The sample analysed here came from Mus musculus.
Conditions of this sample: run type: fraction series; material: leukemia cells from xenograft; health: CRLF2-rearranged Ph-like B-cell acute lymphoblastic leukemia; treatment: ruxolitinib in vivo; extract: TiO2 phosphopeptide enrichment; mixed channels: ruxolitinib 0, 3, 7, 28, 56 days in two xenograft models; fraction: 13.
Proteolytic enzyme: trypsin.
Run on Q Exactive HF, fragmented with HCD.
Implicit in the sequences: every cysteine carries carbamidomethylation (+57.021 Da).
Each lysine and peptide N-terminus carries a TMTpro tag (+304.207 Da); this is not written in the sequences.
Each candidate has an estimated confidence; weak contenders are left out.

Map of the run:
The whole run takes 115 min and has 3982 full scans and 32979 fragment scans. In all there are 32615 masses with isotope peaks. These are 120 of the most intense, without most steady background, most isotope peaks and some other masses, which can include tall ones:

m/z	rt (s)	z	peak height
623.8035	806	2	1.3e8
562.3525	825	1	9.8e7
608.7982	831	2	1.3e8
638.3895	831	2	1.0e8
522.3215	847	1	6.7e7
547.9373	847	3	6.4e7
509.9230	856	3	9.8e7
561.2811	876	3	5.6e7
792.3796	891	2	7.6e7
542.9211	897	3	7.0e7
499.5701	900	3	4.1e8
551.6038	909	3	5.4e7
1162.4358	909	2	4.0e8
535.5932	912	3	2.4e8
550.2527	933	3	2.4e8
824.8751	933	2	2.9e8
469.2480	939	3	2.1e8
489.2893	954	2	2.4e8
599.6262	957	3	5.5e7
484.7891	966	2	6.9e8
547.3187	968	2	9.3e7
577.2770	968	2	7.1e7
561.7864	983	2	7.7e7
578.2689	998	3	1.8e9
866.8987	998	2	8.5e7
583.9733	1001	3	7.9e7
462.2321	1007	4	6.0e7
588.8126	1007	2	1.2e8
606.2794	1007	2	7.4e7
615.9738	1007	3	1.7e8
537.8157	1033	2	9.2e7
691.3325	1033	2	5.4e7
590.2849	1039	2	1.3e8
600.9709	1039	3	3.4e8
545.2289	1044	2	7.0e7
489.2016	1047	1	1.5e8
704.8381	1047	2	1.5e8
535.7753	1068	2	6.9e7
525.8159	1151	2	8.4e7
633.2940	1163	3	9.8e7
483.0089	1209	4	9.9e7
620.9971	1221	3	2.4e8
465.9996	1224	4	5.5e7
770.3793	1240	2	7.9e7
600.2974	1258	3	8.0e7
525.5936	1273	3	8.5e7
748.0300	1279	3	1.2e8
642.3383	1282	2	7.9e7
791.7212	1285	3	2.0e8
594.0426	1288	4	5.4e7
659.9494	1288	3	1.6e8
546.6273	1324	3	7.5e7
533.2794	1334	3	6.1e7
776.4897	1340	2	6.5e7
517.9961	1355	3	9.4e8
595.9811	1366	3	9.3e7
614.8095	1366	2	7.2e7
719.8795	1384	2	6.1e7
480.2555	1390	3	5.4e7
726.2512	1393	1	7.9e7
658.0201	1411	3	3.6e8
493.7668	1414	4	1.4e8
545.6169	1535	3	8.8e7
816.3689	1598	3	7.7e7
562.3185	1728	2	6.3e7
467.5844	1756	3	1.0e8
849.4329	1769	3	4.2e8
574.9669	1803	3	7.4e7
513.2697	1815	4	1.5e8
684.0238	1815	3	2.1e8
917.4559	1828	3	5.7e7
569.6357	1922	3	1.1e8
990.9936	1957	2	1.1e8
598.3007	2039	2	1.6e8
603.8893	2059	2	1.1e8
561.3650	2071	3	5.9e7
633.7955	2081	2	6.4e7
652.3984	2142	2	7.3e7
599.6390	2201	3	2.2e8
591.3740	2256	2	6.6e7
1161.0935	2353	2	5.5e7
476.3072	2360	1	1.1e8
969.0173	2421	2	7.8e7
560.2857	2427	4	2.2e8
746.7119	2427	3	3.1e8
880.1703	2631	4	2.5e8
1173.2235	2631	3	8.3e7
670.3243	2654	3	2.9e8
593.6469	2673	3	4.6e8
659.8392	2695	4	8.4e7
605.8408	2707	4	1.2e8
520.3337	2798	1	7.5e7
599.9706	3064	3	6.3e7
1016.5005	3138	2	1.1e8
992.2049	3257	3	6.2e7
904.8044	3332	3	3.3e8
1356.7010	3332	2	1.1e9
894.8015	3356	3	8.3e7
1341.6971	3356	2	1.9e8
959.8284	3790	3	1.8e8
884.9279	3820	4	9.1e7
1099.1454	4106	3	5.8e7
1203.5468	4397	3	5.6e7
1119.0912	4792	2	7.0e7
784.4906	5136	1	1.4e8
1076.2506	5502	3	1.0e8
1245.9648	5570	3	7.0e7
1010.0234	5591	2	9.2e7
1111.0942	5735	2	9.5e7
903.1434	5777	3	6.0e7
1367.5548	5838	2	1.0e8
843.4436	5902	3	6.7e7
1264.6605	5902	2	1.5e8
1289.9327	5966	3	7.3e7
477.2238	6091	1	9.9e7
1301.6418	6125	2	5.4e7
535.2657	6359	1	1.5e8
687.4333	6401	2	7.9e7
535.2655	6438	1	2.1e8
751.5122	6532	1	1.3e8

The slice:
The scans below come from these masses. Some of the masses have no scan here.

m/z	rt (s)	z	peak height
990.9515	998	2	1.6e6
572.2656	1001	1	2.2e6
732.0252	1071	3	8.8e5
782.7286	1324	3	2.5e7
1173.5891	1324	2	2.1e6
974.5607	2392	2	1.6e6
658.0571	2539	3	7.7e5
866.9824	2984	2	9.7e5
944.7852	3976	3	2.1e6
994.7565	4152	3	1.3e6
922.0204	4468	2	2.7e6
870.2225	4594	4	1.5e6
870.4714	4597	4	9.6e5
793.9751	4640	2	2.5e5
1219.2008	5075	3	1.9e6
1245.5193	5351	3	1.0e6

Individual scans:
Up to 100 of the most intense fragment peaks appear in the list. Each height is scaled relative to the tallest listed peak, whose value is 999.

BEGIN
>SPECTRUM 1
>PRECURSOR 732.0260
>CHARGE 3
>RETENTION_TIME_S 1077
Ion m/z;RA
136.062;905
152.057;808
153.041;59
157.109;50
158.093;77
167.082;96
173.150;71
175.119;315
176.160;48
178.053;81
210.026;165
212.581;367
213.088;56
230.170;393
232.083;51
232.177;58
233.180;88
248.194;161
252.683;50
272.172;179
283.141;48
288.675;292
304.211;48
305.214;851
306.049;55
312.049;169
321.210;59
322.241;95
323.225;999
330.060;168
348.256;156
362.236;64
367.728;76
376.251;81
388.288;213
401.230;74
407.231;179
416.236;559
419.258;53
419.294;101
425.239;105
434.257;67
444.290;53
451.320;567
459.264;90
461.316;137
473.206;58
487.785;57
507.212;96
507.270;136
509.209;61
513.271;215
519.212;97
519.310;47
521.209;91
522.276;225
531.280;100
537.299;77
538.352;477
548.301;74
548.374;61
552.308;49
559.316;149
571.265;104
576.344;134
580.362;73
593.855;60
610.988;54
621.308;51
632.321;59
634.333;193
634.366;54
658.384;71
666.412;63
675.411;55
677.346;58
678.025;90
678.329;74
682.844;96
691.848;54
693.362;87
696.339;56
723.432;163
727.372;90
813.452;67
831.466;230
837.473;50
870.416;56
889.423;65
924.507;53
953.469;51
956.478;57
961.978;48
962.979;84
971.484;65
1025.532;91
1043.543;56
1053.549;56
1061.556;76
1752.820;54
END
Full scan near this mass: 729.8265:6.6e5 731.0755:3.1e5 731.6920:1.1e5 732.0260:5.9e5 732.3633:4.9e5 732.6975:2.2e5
Fragment assignments: y1 (451.32) | y2 (538.35) | y3 (666.41) | y4 (723.43) | y5 (837.47) | y6 (924.51) | y7 (1053.55) | b1 (461.32) | b2 (576.34) | b2^2+ (288.68) | b3 (675.41) | b7^2+ (571.27) | b2-NH3 (559.32) | b3-NH3 (658.38) | b5-H3PO4 (831.47) | b5-H3PO4^2+ (416.24) | b7-H3PO4 (1043.54) | b7-H3PO4^2+ (522.28) | intact tag (305.21)
Call: RDVSS(+79.97)PDESNGQSK
Confidence: very likely, 90%
Also possible: RDVS(+79.97)SPDESNGQSK [long shot, 10%]
The site of the modification is ambiguous.

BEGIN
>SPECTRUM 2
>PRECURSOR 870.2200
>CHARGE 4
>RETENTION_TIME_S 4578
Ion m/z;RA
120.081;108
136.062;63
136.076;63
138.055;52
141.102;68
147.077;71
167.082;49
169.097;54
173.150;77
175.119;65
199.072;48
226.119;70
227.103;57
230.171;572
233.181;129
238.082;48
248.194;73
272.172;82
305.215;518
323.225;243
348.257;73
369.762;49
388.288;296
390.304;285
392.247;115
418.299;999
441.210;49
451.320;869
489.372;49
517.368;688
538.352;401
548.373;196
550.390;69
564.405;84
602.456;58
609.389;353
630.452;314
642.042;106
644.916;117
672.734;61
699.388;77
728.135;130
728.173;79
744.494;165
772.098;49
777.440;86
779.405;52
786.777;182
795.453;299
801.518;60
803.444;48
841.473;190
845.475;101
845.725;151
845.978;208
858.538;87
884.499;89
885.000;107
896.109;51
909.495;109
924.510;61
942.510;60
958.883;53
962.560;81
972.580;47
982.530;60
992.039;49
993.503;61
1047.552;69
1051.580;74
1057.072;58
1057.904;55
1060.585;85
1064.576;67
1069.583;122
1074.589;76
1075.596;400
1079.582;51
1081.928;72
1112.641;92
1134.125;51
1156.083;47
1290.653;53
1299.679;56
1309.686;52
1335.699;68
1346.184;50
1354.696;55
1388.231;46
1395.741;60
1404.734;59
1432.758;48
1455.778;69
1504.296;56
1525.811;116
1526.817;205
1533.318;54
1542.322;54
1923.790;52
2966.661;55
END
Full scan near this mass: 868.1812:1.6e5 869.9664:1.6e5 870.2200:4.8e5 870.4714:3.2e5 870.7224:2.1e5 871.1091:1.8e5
Fragment assignments: y1 (451.32) | y2 (538.35) | y3 (609.39) | y5 (795.45) | y6 (909.50) | y10 (1335.70) | y12^2+ (962.56) | y12^3+ (642.04) | y15^2+ (1134.13) | b1 (418.30) | b2 (517.37) | b3 (630.45) | b4 (744.49) | b5 (801.52) | b6 (858.54) | b7 (972.58) | b10 (1309.69) | y5-H2O (777.44) | y14-H2O^2+ (1075.60) | b9-H3PO4 (1112.64) | b12-H3PO4 (1455.78) | a1 (390.30) | a2 (489.37) | a3 (602.46) | prec-H3PO4^4+ (845.48) | intact tag (305.22) | prec-H3PO4^4+ 13C (845.73) | prec-H3PO4^4+ 13C2 (845.98)
Call: LVINGGNGT(+79.97)VEDRKPSELNGEASK via the M+1 peak
Confidence: near certain, 98%
Also possible: none found

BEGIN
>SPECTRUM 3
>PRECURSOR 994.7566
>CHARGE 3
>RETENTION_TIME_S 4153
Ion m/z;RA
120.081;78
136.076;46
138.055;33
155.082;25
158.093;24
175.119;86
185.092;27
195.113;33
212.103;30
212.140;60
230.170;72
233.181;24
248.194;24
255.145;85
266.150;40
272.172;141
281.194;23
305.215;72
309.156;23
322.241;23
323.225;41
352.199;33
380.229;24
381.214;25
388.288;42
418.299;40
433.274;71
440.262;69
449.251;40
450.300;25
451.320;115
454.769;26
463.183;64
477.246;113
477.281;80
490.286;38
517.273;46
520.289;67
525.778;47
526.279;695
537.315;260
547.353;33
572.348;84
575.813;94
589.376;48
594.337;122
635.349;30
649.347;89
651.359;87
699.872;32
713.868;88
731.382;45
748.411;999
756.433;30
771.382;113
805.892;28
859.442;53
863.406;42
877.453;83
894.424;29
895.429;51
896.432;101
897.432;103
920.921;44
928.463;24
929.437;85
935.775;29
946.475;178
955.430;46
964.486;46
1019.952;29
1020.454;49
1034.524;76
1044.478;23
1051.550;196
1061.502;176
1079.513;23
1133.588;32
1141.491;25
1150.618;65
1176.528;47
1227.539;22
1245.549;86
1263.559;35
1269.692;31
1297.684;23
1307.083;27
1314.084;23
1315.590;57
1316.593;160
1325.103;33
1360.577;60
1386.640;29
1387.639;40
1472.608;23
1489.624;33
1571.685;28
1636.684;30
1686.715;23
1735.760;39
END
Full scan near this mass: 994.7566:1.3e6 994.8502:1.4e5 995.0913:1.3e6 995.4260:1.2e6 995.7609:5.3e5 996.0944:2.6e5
Fragment assignments: y1 (175.12) | y2 (272.17) | y4 (440.26) | y5 (537.32) | y6 (594.34) | y7 (651.36) | y8 (748.41) | y9 (877.45) | b1 (433.27) | b2 (589.38) | b6 (1051.55) | b6^2+ (526.28) | b7 (1150.62) | b7^2+ (575.81) | b8 (1297.68) | b8^2+ (649.35) | b9^2+ (713.87) | b10^2+ (771.38) | y1-NH3 (158.09) | y2-NH3 (255.15) | y5-NH3 (520.29) | y8-NH3 (731.38) | y9-H2O (859.44) | y10-H3PO4 (946.48) | y11-H3PO4 (1061.50) | y12-H3PO4 (1176.53) | b2-NH3 (572.35) | b4-NH3 (756.43) | b6-NH3 (1034.52) | b6-H2O^2+ (517.27) | b7-NH3 (1133.59) | b11-H3PO4^2+ (805.89) | b12-H3PO4^2+ (863.41) | b13-H3PO4^2+ (920.92) | a8 (1269.69) | internal PG (155.08) | internal PS (185.09) | internal PP (195.11) | internal PGG (212.10) | internal PPA (266.15) | internal PGGP (309.16) | internal PSYD (463.18) | internal PGGPPA (477.25) | F immonium (120.08) | Y immonium (136.08) | intact tag (305.22)
Call: QRPSYDVFEDS(+79.97)DDS(+79.97)EPGGPPAPR
Confidence: near certain, 99%
Also possible: none found

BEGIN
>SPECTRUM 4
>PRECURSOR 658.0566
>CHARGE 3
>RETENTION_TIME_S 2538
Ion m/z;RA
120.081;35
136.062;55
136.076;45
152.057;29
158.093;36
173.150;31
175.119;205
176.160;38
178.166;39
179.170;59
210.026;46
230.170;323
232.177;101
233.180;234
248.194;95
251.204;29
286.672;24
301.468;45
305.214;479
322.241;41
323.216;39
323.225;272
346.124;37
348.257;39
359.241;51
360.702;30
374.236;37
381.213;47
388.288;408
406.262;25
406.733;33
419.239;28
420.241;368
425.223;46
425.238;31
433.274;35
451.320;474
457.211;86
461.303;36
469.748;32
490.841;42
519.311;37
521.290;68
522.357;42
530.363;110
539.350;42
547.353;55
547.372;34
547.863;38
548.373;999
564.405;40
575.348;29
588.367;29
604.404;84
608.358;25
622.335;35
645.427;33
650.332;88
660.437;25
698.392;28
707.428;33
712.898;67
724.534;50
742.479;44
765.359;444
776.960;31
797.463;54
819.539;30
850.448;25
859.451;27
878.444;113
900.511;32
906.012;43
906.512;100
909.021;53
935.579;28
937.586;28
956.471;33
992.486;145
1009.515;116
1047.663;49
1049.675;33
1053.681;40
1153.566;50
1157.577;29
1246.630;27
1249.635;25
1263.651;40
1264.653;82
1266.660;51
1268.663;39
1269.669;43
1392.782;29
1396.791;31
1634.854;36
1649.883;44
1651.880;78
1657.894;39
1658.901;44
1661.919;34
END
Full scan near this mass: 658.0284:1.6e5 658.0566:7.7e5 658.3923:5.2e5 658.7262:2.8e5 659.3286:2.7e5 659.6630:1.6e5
Fragment assignments: y1 (451.32) | y2 (548.37) | y3^2+ (490.84) | y4^2+ (547.86) | y5^2+ (604.40) | y8^2+ (776.96) | b1 (420.24) | b2 (521.29) | b3 (650.33) | b4 (765.36) | b5 (878.44) | b6 (992.49) | b7^2+ (712.90) | y2-H2O (530.36) | y4-NH3^2+ (539.35) | a3 (622.34) | a5 (850.45) | internal TED (346.12) | internal INK (660.44) | intact tag (305.21)
Call: DTEDINKPK
Confidence: near certain, 99%
Also possible: none found

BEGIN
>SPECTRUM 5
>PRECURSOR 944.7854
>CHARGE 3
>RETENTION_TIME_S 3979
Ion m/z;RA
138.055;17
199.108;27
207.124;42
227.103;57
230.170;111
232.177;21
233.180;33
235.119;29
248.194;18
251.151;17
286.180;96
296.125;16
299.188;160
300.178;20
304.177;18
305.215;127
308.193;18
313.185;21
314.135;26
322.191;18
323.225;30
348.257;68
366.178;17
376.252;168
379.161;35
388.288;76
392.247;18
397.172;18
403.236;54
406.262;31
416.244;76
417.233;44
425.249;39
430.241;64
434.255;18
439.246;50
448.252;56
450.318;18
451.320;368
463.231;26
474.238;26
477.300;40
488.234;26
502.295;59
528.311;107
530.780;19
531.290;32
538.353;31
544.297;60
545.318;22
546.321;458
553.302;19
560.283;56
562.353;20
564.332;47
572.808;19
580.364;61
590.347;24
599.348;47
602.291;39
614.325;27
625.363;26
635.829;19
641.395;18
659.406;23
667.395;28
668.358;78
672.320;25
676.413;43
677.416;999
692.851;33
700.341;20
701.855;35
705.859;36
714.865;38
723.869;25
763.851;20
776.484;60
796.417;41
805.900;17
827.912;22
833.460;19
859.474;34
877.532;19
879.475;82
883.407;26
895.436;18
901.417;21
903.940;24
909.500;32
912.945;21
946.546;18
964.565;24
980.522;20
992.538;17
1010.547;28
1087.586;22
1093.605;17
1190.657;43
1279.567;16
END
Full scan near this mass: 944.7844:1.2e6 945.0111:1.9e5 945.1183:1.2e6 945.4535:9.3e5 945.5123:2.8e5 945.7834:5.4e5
Fragment assignments: y1 (451.32) | y2 (580.36) | y3 (677.42) | y4 (776.48) | y5 (877.53) | y6 (964.57) | y7 (1093.61) | y8 (1190.66) | b1 (376.25) | b2 (477.30) | b6^2+ (488.23) | b8^2+ (602.29) | y2-H2O (562.35) | y3-H2O (659.41) | y6-H2O (946.55) | b3-H3PO4 (546.32) | b6-H3PO4^2+ (439.25) | b8-H3PO4^2+ (553.30) | b10-H3PO4^2+ (672.32) | a1 (348.26) | internal PE-CO (199.11) | internal PH-CO (207.12) | internal PE (227.10) | internal PH (235.12) | internal HL (251.15) | internal PES-H2O (296.13) | internal PES (314.14) | internal HLD (366.18) | internal PHLD (463.23) | internal PPHLD (560.28) | intact tag (305.22)
Call: ATS(+79.97)PPHLDGT(+79.97)SNPESTVPEK
Confidence: likely, 80%
Also possible: ATS(+79.97)PPHLDGTS(+79.97)NPESTVPEK [long shot, 20%]
The site of the modification is ambiguous.

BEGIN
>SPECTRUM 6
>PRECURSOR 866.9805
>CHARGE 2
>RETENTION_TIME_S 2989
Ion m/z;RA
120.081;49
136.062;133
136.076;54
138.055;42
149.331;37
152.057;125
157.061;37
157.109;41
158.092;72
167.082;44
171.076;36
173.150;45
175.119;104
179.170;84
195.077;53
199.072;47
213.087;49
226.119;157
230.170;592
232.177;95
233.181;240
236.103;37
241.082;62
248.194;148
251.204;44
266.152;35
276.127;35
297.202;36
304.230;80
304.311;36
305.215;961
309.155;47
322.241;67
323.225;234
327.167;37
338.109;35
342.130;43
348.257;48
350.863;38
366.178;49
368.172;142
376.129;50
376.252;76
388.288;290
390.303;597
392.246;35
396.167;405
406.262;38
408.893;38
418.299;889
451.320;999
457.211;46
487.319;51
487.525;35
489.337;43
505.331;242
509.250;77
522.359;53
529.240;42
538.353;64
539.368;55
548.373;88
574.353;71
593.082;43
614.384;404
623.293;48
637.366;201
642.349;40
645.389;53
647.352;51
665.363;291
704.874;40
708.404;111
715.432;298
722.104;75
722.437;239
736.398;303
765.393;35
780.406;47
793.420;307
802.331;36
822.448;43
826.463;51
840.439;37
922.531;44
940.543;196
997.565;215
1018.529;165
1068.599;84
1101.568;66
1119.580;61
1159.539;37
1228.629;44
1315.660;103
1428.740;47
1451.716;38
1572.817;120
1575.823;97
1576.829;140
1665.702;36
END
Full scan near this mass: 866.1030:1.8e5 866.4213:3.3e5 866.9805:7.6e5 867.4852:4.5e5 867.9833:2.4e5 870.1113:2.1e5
Fragment assignments: y1 (451.32) | y2 (614.38) | y3 (715.43) | y5 (940.54) | y6 (997.57) | y7 (1068.60) | y8 (1228.63) | y9 (1315.66) | b1 (418.30) | b2 (505.33) | b3 (665.36) | b4 (736.40) | b5 (793.42) | b7 (1018.53) | b8 (1119.58) | y4-NH3 (826.46) | y5-H2O (922.53) | b2-H2O (487.32) | b3-H2O (647.35) | b8-H2O (1101.57) | a1 (390.30) | a3 (637.37) | a4 (708.40) | internal PQ (226.12) | internal PQT-H2O (309.16) | internal PQT (327.17) | internal SCAG (376.13) | Y immonium (136.08) | intact tag (305.22)
Call: ISCAGPQTYK
Confidence: near certain, 99%
Also possible: none found

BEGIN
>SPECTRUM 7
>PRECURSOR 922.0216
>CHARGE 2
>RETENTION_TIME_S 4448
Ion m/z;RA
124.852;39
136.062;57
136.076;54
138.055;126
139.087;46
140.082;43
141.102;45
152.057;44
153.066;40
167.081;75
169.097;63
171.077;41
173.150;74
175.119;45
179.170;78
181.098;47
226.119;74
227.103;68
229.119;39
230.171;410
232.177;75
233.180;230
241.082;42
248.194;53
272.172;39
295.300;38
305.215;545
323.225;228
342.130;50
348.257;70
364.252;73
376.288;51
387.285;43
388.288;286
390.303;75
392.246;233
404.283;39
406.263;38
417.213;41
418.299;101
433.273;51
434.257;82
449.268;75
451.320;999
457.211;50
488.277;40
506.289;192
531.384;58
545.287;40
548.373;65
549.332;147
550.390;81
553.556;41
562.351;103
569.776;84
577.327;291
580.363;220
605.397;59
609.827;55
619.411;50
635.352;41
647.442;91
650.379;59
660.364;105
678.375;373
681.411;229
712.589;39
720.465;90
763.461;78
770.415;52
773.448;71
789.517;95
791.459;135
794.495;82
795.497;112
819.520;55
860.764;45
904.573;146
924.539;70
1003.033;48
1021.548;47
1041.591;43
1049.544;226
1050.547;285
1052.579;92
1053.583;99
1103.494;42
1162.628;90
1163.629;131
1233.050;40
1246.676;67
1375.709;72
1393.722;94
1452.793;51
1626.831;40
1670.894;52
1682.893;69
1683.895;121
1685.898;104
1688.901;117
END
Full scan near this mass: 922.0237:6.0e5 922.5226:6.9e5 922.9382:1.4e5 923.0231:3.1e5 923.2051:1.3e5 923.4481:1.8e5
Fragment assignments: y1 (451.32) | y2 (580.36) | y3 (681.41) | y4 (794.50) | y6 (1052.58) | b1 (392.25) | b2 (449.27) | b3 (506.29) | b4 (577.33) | b5 (678.38) | b6 (791.46) | b8 (1049.54) | b9 (1162.63) | y2-H2O (562.35) | b3-H2O (488.28) | b5-H2O (660.36) | b6-H2O (773.45) | a1 (364.25) | a4 (549.33) | a5 (650.38) | a6 (763.46) | a8 (1021.55) | intact tag (305.22) | b8 13C (1050.55) | y6 13C (1053.58)
Call: SGGATIEELTEK
Confidence: near certain, 99%
Also possible: none found

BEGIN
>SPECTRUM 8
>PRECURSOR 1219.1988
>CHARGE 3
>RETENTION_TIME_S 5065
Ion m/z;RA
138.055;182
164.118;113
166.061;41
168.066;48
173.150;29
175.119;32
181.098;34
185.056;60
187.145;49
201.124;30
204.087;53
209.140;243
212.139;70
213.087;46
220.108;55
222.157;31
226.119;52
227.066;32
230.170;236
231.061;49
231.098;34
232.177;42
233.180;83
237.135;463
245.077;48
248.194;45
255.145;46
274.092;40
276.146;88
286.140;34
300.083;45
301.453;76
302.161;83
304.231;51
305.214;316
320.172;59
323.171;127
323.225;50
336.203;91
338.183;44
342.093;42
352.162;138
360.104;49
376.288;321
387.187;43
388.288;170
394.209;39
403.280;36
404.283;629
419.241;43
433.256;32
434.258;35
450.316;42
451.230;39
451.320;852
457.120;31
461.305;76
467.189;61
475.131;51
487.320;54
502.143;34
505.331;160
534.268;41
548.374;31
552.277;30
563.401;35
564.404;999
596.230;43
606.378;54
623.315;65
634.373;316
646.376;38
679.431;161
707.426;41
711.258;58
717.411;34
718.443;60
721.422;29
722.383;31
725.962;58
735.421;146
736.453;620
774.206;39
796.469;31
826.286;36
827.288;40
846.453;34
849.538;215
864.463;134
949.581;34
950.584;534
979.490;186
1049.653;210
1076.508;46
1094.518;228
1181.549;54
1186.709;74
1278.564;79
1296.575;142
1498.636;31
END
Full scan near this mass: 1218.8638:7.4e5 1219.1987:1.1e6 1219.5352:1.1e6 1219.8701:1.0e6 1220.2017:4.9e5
Fragment assignments: y1 (451.32) | y2 (564.40) | y3 (679.43) | y4 (736.45) | y5 (849.54) | y6 (950.58) | y7 (1049.65) | y8 (1186.71) | b1 (404.28) | b2 (505.33) | b3 (634.37) | b4 (735.42) | b5 (864.46) | b6 (979.49) | b7 (1094.52) | b8 (1181.55) | b9 (1296.58) | b11 (1498.64) | y4-H2O (718.44) | b2-H2O (487.32) | b4-H2O (717.41) | b5-H2O (846.45) | b7-H2O (1076.51) | b9-H2O (1278.56) | a1 (376.29) | a3 (606.38) | a4 (707.43) | internal VT (201.12) | internal VH-CO (209.14) | internal TE-H2O (213.09) | internal ED-H2O (227.07) | internal DD (231.06) | internal TE (231.10) | internal VH (237.14) | internal ED (245.08) | internal IGD (286.14) | internal HVT-H2O (320.17) | internal VHV (336.20) | internal HVT (338.18) | internal EDD-H2O (342.09) | internal DVH (352.16) | internal EDD (360.10) | internal TIGD (387.19) | internal DVHV (451.23) | internal DDVH (467.19) | internal DDDE (475.13) | intact tag (305.21)
Call: VTETEDDSDSDS(+79.97)DDDEDDVHVTIGDIK via the M+1 peak
Confidence: very likely, 90%
Also possible: VTETEDDSDS(+79.97)DSDDDEDDVHVTIGDIK via the M+1 peak [long shot, 10%]
The site of the modification is ambiguous.

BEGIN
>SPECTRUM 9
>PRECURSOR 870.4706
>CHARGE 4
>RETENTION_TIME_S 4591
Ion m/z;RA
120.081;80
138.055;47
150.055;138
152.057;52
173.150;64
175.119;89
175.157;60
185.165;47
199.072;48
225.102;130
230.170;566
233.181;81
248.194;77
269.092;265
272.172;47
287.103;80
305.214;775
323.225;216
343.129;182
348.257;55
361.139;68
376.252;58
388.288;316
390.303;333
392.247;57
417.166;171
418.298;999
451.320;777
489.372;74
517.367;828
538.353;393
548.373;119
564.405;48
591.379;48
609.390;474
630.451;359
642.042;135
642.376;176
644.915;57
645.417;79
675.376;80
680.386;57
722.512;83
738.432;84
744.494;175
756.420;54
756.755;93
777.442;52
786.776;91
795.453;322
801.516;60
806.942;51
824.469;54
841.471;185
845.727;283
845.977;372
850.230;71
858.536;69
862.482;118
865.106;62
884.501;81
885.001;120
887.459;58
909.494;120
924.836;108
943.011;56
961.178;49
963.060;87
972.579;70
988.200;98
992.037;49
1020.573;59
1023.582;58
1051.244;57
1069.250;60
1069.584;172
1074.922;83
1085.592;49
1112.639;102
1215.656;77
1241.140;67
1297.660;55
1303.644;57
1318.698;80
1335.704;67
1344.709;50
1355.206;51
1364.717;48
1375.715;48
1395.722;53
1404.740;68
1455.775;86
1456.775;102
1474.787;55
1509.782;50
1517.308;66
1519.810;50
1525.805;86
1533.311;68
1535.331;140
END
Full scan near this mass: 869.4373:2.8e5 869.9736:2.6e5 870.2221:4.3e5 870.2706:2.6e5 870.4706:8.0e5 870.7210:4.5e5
Fragment assignments: y1 (451.32) | y2 (538.35) | y3 (609.39) | y4 (738.43) | y5 (795.45) | y6 (909.49) | y10 (1335.70) | y11^2+ (884.50) | y12^3+ (642.04) | y13^3+ (680.39) | y15^3+ (756.42) | b1 (418.30) | b2 (517.37) | b3 (630.45) | b4 (744.49) | b5 (801.52) | b6 (858.54) | b7 (972.58) | y3-H2O (591.38) | y5-H2O (777.44) | b9-H3PO4 (1112.64) | b12-H3PO4 (1455.78) | a1 (390.30) | a2 (489.37) | intact tag (305.21) | y12^3+ 13C (642.38) | y15^3+ 13C (756.76) | y11^2+ 13C (885.00) | b12-H3PO4 13C (1456.78)
Call: LVINGGNGT(+79.97)VEDRKPSELNGEASK via the M+2 peak
Confidence: very likely, 85%
Also possible: LVINGGNGT(+79.97)VEDRKPSELN(+0.98)GEASK via the M+1 peak [long shot, 5%]
A deamidated peptide is hard to tell from a heavier isotope of the unmodified one.

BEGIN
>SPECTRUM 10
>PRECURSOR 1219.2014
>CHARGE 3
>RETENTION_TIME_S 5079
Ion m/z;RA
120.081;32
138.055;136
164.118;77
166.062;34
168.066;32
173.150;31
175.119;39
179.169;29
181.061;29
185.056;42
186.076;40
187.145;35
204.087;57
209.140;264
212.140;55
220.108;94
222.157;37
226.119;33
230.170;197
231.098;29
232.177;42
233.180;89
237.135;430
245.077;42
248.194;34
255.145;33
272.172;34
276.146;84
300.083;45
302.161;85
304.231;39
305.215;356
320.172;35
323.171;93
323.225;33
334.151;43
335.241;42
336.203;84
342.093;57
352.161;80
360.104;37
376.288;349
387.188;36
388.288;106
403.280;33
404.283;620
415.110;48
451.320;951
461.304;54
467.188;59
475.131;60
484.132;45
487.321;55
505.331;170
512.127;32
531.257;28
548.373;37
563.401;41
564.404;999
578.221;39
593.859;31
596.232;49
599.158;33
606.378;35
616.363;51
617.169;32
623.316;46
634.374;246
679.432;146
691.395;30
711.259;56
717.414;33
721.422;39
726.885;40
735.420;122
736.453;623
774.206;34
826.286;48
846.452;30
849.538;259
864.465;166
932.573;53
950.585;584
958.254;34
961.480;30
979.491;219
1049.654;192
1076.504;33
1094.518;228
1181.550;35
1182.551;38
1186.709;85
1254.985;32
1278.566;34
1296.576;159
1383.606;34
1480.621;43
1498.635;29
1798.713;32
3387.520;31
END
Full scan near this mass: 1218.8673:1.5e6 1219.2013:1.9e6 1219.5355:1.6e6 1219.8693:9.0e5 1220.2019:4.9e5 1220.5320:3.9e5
Fragment assignments: y1 (451.32) | y2 (564.40) | y3 (679.43) | y4 (736.45) | y5 (849.54) | y6 (950.59) | y7 (1049.65) | y8 (1186.71) | y8^2+ (593.86) | b1 (404.28) | b2 (505.33) | b3 (634.37) | b4 (735.42) | b5 (864.47) | b6 (979.49) | b7 (1094.52) | b8 (1181.55) | b9 (1296.58) | b10 (1383.61) | b11 (1498.64) | y6-H2O (932.57) | b2-H2O (487.32) | b3-H2O (616.36) | b4-H2O (717.41) | b5-H2O (846.45) | b6-H2O (961.48) | b7-H2O (1076.50) | b9-H2O (1278.57) | b11-H2O (1480.62) | a1 (376.29) | a3 (606.38) | internal VH-CO (209.14) | internal TE (231.10) | internal VH (237.14) | internal ED (245.08) | internal VHV (336.20) | internal EDD-H2O (342.09) | internal DVH (352.16) | internal EDD (360.10) | internal TIGD (387.19) | internal DDVH (467.19) | internal DDDE (475.13) | intact tag (305.22) | b8 13C (1182.55)
Call: VTETEDDSDSDS(+79.97)DDDEDDVHVTIGDIK via the M+1 peak
Confidence: near certain, 98%
Also possible: none found

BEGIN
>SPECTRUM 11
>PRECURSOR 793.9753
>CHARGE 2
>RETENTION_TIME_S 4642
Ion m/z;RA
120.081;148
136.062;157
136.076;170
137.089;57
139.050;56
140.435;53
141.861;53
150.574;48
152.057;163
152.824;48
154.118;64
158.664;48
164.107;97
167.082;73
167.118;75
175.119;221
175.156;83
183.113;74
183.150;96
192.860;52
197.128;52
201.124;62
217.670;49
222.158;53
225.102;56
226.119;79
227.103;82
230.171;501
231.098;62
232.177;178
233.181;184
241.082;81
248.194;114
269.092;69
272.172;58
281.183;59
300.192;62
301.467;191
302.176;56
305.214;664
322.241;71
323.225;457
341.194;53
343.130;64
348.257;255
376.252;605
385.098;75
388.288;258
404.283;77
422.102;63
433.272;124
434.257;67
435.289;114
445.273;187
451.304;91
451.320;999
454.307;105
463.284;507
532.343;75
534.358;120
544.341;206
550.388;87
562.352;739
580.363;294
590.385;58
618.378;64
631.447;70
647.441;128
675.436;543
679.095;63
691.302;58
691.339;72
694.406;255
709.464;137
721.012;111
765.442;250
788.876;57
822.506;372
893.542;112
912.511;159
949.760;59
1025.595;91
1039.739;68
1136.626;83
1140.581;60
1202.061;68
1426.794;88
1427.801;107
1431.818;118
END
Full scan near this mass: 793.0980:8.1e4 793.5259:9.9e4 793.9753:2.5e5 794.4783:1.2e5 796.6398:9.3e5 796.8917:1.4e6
Fragment assignments: y1 (451.32) | y2 (580.36) | y3 (694.41) | y4 (765.44) | y5 (912.51) | y6 (1025.60) | b1 (376.25) | b2 (463.28) | b3 (562.35) | b4 (675.44) | b5 (822.51) | b6 (893.54) | b8 (1136.63) | b2-H2O (445.27) | b3-H2O (544.34) | a1 (348.26) | a2 (435.29) | a3 (534.36) | a4 (647.44) | internal SVL (300.19) | F immonium (120.08) | intact tag (305.21)
Call: ASVLFANEK
Confidence: near certain, 99%
Also possible: none found

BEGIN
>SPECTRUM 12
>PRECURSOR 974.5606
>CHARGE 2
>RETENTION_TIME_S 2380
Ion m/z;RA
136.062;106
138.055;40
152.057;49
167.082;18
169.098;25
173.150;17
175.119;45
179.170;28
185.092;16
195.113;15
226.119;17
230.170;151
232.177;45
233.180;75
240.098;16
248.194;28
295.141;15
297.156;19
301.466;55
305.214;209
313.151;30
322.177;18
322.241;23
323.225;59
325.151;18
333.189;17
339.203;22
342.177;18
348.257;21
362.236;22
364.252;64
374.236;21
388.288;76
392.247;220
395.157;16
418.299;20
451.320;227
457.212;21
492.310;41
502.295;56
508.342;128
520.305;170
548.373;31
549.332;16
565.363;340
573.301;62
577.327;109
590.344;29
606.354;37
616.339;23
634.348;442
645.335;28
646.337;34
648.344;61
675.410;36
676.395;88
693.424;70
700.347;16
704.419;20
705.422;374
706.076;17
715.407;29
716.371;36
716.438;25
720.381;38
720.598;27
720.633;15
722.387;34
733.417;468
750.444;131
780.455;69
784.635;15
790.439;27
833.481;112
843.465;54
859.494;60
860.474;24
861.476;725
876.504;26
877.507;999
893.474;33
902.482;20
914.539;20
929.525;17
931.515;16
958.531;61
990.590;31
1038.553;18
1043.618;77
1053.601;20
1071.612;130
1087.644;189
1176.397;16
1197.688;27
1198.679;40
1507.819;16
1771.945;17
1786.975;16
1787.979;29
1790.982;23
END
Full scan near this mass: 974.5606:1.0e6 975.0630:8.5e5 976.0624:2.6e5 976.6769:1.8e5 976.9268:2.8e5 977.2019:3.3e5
Fragment assignments: y1 (451.32) | y2 (508.34) | y3 (565.36) | y4 (693.42) | y5 (780.46) | y6 (877.51) | y7 (990.59) | y8 (1087.64) | b1 (392.25) | b2 (520.31) | b3 (577.33) | b4 (634.35) | b5 (733.42) | b6 (861.48) | b7 (958.53) | b8 (1071.61) | y4-H2O (675.41) | y4-NH3 (676.40) | y6-H2O (859.49) | y6-NH3 (860.47) | y9-H2O (1197.69) | y9-NH3 (1198.68) | b2-H2O (502.30) | b4-H2O (616.34) | b5-H2O (715.41) | b6-H2O (843.47) | b8-H2O (1053.60) | a1 (364.25) | a2 (492.31) | a3 (549.33) | a4 (606.35) | a5 (705.42) | a6 (833.48) | a8 (1043.62) | internal PS-H2O (167.08) | internal PS (185.09) | internal QP (226.12) | internal PSQ-H2O (295.14) | internal PSQ (313.15) | internal QPI (339.20) | internal QGGV (342.18) | intact tag (305.21)
Call: SQGGVQPIPSQGGK
Confidence: near certain, 99%
Also possible: none found

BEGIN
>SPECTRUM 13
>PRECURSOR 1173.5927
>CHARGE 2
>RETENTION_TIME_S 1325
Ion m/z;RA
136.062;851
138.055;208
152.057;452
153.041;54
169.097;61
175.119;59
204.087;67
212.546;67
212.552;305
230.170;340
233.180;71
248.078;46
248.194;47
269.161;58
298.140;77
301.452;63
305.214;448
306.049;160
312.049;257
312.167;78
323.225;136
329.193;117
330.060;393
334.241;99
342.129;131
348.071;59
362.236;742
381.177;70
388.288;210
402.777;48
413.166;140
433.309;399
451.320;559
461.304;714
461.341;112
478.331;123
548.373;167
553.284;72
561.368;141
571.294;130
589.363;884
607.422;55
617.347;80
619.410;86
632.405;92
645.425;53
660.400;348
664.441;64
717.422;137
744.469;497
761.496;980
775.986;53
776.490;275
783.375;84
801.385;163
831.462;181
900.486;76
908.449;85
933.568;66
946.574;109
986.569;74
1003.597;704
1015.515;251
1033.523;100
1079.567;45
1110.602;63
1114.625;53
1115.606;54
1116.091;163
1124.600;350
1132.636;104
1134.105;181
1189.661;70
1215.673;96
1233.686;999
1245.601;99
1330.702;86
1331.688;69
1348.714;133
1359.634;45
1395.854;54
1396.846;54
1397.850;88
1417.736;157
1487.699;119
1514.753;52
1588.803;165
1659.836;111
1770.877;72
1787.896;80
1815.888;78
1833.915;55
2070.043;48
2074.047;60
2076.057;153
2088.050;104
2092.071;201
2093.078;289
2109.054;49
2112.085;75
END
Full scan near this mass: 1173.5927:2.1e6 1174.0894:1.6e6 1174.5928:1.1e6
Fragment assignments: y1 (451.32) | y2 (607.42) | y3 (664.44) | y4 (761.50) | y6 (946.57) | y7 (1003.60) | y8 (1132.64) | y9 (1233.69) | y9^2+ (617.35) | y10 (1348.71) | b1 (362.24) | b2 (461.30) | b3 (589.36) | b4 (660.40) | b5 (717.42) | b6 (831.46) | y4-NH3 (744.47) | y7-NH3 (986.57) | y8-H2O (1114.63) | y8-NH3 (1115.61) | y9-H2O (1215.67) | y10-H2O (1330.70) | y10-NH3 (1331.69) | y11-H3PO4 (1417.74) | y13-H3PO4 (1588.80) | y14-H3PO4 (1659.84) | y15-H3PO4 (1787.90) | b7-H3PO4 (900.49) | b8-H3PO4 (1015.52) | b10-H3PO4 (1245.60) | b12-H3PO4 (1359.63) | b13-H3PO4 (1487.70) | a1 (334.24) | a2 (433.31) | a3 (561.37) | a4 (632.41) | prec-H3PO4^2+ (1124.60) | intact tag (305.21)
Call: GVQAGNS(+79.97)DTEGGQPGRK
Confidence: near certain, 99%
Also possible: none found

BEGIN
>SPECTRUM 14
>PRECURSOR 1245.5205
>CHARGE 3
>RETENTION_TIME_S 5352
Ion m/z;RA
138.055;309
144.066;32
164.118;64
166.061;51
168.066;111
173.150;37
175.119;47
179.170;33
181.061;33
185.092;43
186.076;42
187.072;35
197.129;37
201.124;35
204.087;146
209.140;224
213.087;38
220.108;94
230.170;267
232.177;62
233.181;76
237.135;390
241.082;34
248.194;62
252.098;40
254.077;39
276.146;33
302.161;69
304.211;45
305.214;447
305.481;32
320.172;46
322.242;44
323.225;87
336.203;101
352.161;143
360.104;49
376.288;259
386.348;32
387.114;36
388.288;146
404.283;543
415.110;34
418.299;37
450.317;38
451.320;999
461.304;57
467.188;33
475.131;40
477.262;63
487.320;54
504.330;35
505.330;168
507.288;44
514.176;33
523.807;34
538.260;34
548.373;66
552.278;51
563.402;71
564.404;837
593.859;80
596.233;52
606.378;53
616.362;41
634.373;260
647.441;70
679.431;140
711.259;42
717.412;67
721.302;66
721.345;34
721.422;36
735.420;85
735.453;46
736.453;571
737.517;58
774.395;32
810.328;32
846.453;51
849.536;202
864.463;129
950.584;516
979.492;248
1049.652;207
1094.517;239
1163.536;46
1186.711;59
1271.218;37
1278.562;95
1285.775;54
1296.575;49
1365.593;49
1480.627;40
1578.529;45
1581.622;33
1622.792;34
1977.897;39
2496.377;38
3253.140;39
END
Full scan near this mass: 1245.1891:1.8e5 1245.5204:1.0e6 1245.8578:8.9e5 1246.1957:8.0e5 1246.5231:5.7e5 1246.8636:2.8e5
Fragment assignments: y1 (451.32) | y2 (564.40) | y3 (679.43) | y4 (736.45) | y5 (849.54) | y6 (950.58) | y7 (1049.65) | y8 (1186.71) | y8^2+ (593.86) | y9 (1285.78) | b1 (404.28) | b2 (505.33) | b3 (634.37) | b4 (735.42) | b5 (864.46) | b6 (979.49) | b7 (1094.52) | b9 (1296.58) | b2-H2O (487.32) | b3-H2O (616.36) | b4-H2O (717.41) | b5-H2O (846.45) | b8-H2O (1163.54) | b9-H2O (1278.56) | b10-H3PO4 (1365.59) | b11-H3PO4 (1480.63) | a1 (376.29) | a3 (606.38) | internal VT (201.12) | internal VH-CO (209.14) | internal VH (237.14) | internal VHV (336.20) | internal DVH (352.16) | internal EDD (360.10) | internal DDVH (467.19) | internal DDDE (475.13) | intact tag (305.21)
Call: VTETEDDSDS(+79.97)DS(+79.97)DDDEDDVHVTIGDIK
Confidence: very likely, 90%
Also possible: VTETEDDS(+79.97)DSDS(+79.97)DDDEDDVHVTIGDIK [long shot, 10%]
The site of the modification is ambiguous.

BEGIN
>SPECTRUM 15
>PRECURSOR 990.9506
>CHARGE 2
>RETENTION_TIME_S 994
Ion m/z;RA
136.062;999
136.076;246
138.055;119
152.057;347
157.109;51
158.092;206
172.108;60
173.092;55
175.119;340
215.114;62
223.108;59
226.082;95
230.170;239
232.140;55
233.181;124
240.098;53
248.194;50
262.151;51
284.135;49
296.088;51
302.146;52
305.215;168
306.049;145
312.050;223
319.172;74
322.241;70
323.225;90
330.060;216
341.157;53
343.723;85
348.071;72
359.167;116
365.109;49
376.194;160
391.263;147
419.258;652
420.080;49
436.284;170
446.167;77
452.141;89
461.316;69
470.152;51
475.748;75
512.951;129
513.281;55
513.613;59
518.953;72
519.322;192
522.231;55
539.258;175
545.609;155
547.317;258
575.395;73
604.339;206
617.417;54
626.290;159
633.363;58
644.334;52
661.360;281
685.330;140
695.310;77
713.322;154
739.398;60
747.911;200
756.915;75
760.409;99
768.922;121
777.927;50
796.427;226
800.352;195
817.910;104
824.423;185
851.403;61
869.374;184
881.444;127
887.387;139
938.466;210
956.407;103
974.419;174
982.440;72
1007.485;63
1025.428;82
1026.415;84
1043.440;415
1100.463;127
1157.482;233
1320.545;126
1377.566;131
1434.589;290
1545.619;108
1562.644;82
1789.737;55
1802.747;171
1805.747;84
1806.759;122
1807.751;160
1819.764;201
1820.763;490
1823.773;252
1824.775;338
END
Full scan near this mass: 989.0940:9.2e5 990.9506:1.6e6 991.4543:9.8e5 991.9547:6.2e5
Fragment assignments: y1 (175.12) | y2 (232.14) | y3 (319.17) | y4 (376.19) | y5 (539.26) | y6 (626.29) | y7 (713.32) | y8 (800.35) | y9 (887.39) | y10 (974.42) | y11 (1043.44) | y12 (1100.46) | y13 (1157.48) | y14 (1320.55) | y15 (1377.57) | y16 (1434.59) | y17 (1562.64) | b1 (419.26) | b2 (547.32) | b3 (604.34) | b4 (661.36) | b5 (824.42) | b6 (881.44) | b7 (938.47) | b8 (1007.49) | y1-H2O (157.11) | y1-NH3 (158.09) | y2-NH3 (215.11) | y3-NH3 (302.15) | y4-NH3 (359.17) | y7-H2O (695.31) | y9-H2O (869.37) | y10-H2O (956.41) | y11-H2O (1025.43) | y11-NH3 (1026.42) | y17-NH3 (1545.62) | b4-NH3 (644.33) | a1 (391.26) | a2 (519.32) | a4 (633.36) | a5 (796.43) | prec-NH3^2+ (982.44) | Y immonium (136.08) | intact tag (305.22)
Call: NQGGYGGS(-18.01)SSSSSYGSGR
Confidence: toss-up, 60%
Also possible: NQGGYGGSS(-18.01)SSSSYGSGR [long shot, 15%]; NQGGYGGSSS(-18.01)SSSYGSGR [long shot, 10%]; something unlisted [long shot, 15%]
The site of the modification is ambiguous.

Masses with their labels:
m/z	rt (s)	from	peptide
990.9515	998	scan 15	NQGGYGGS(-18.01)SSSSSYGSGR (site uncertain)
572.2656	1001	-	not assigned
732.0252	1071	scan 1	RDVSS(+79.97)PDESNGQSK (site uncertain)
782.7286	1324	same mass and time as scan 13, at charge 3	GVQAGNS(+79.97)DTEGGQPGRK
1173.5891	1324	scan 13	GVQAGNS(+79.97)DTEGGQPGRK
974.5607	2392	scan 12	SQGGVQPIPSQGGK
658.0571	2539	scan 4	DTEDINKPK
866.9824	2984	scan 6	ISCAGPQTYK
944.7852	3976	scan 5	ATS(+79.97)PPHLDGT(+79.97)SNPESTVPEK (site uncertain)
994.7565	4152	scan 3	QRPSYDVFEDS(+79.97)DDS(+79.97)EPGGPPAPR
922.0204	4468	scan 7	SGGATIEELTEK
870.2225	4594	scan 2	LVINGGNGT(+79.97)VEDRKPSELNGEASK via the M+1 peak
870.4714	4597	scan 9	LVINGGNGT(+79.97)VEDRKPSELNGEASK via the M+2 peak
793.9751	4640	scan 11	ASVLFANEK
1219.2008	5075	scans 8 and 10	VTETEDDSDSDS(+79.97)DDDEDDVHVTIGDIK via the M+1 peak
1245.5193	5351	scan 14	VTETEDDSDS(+79.97)DS(+79.97)DDDEDDVHVTIGDIK (site uncertain)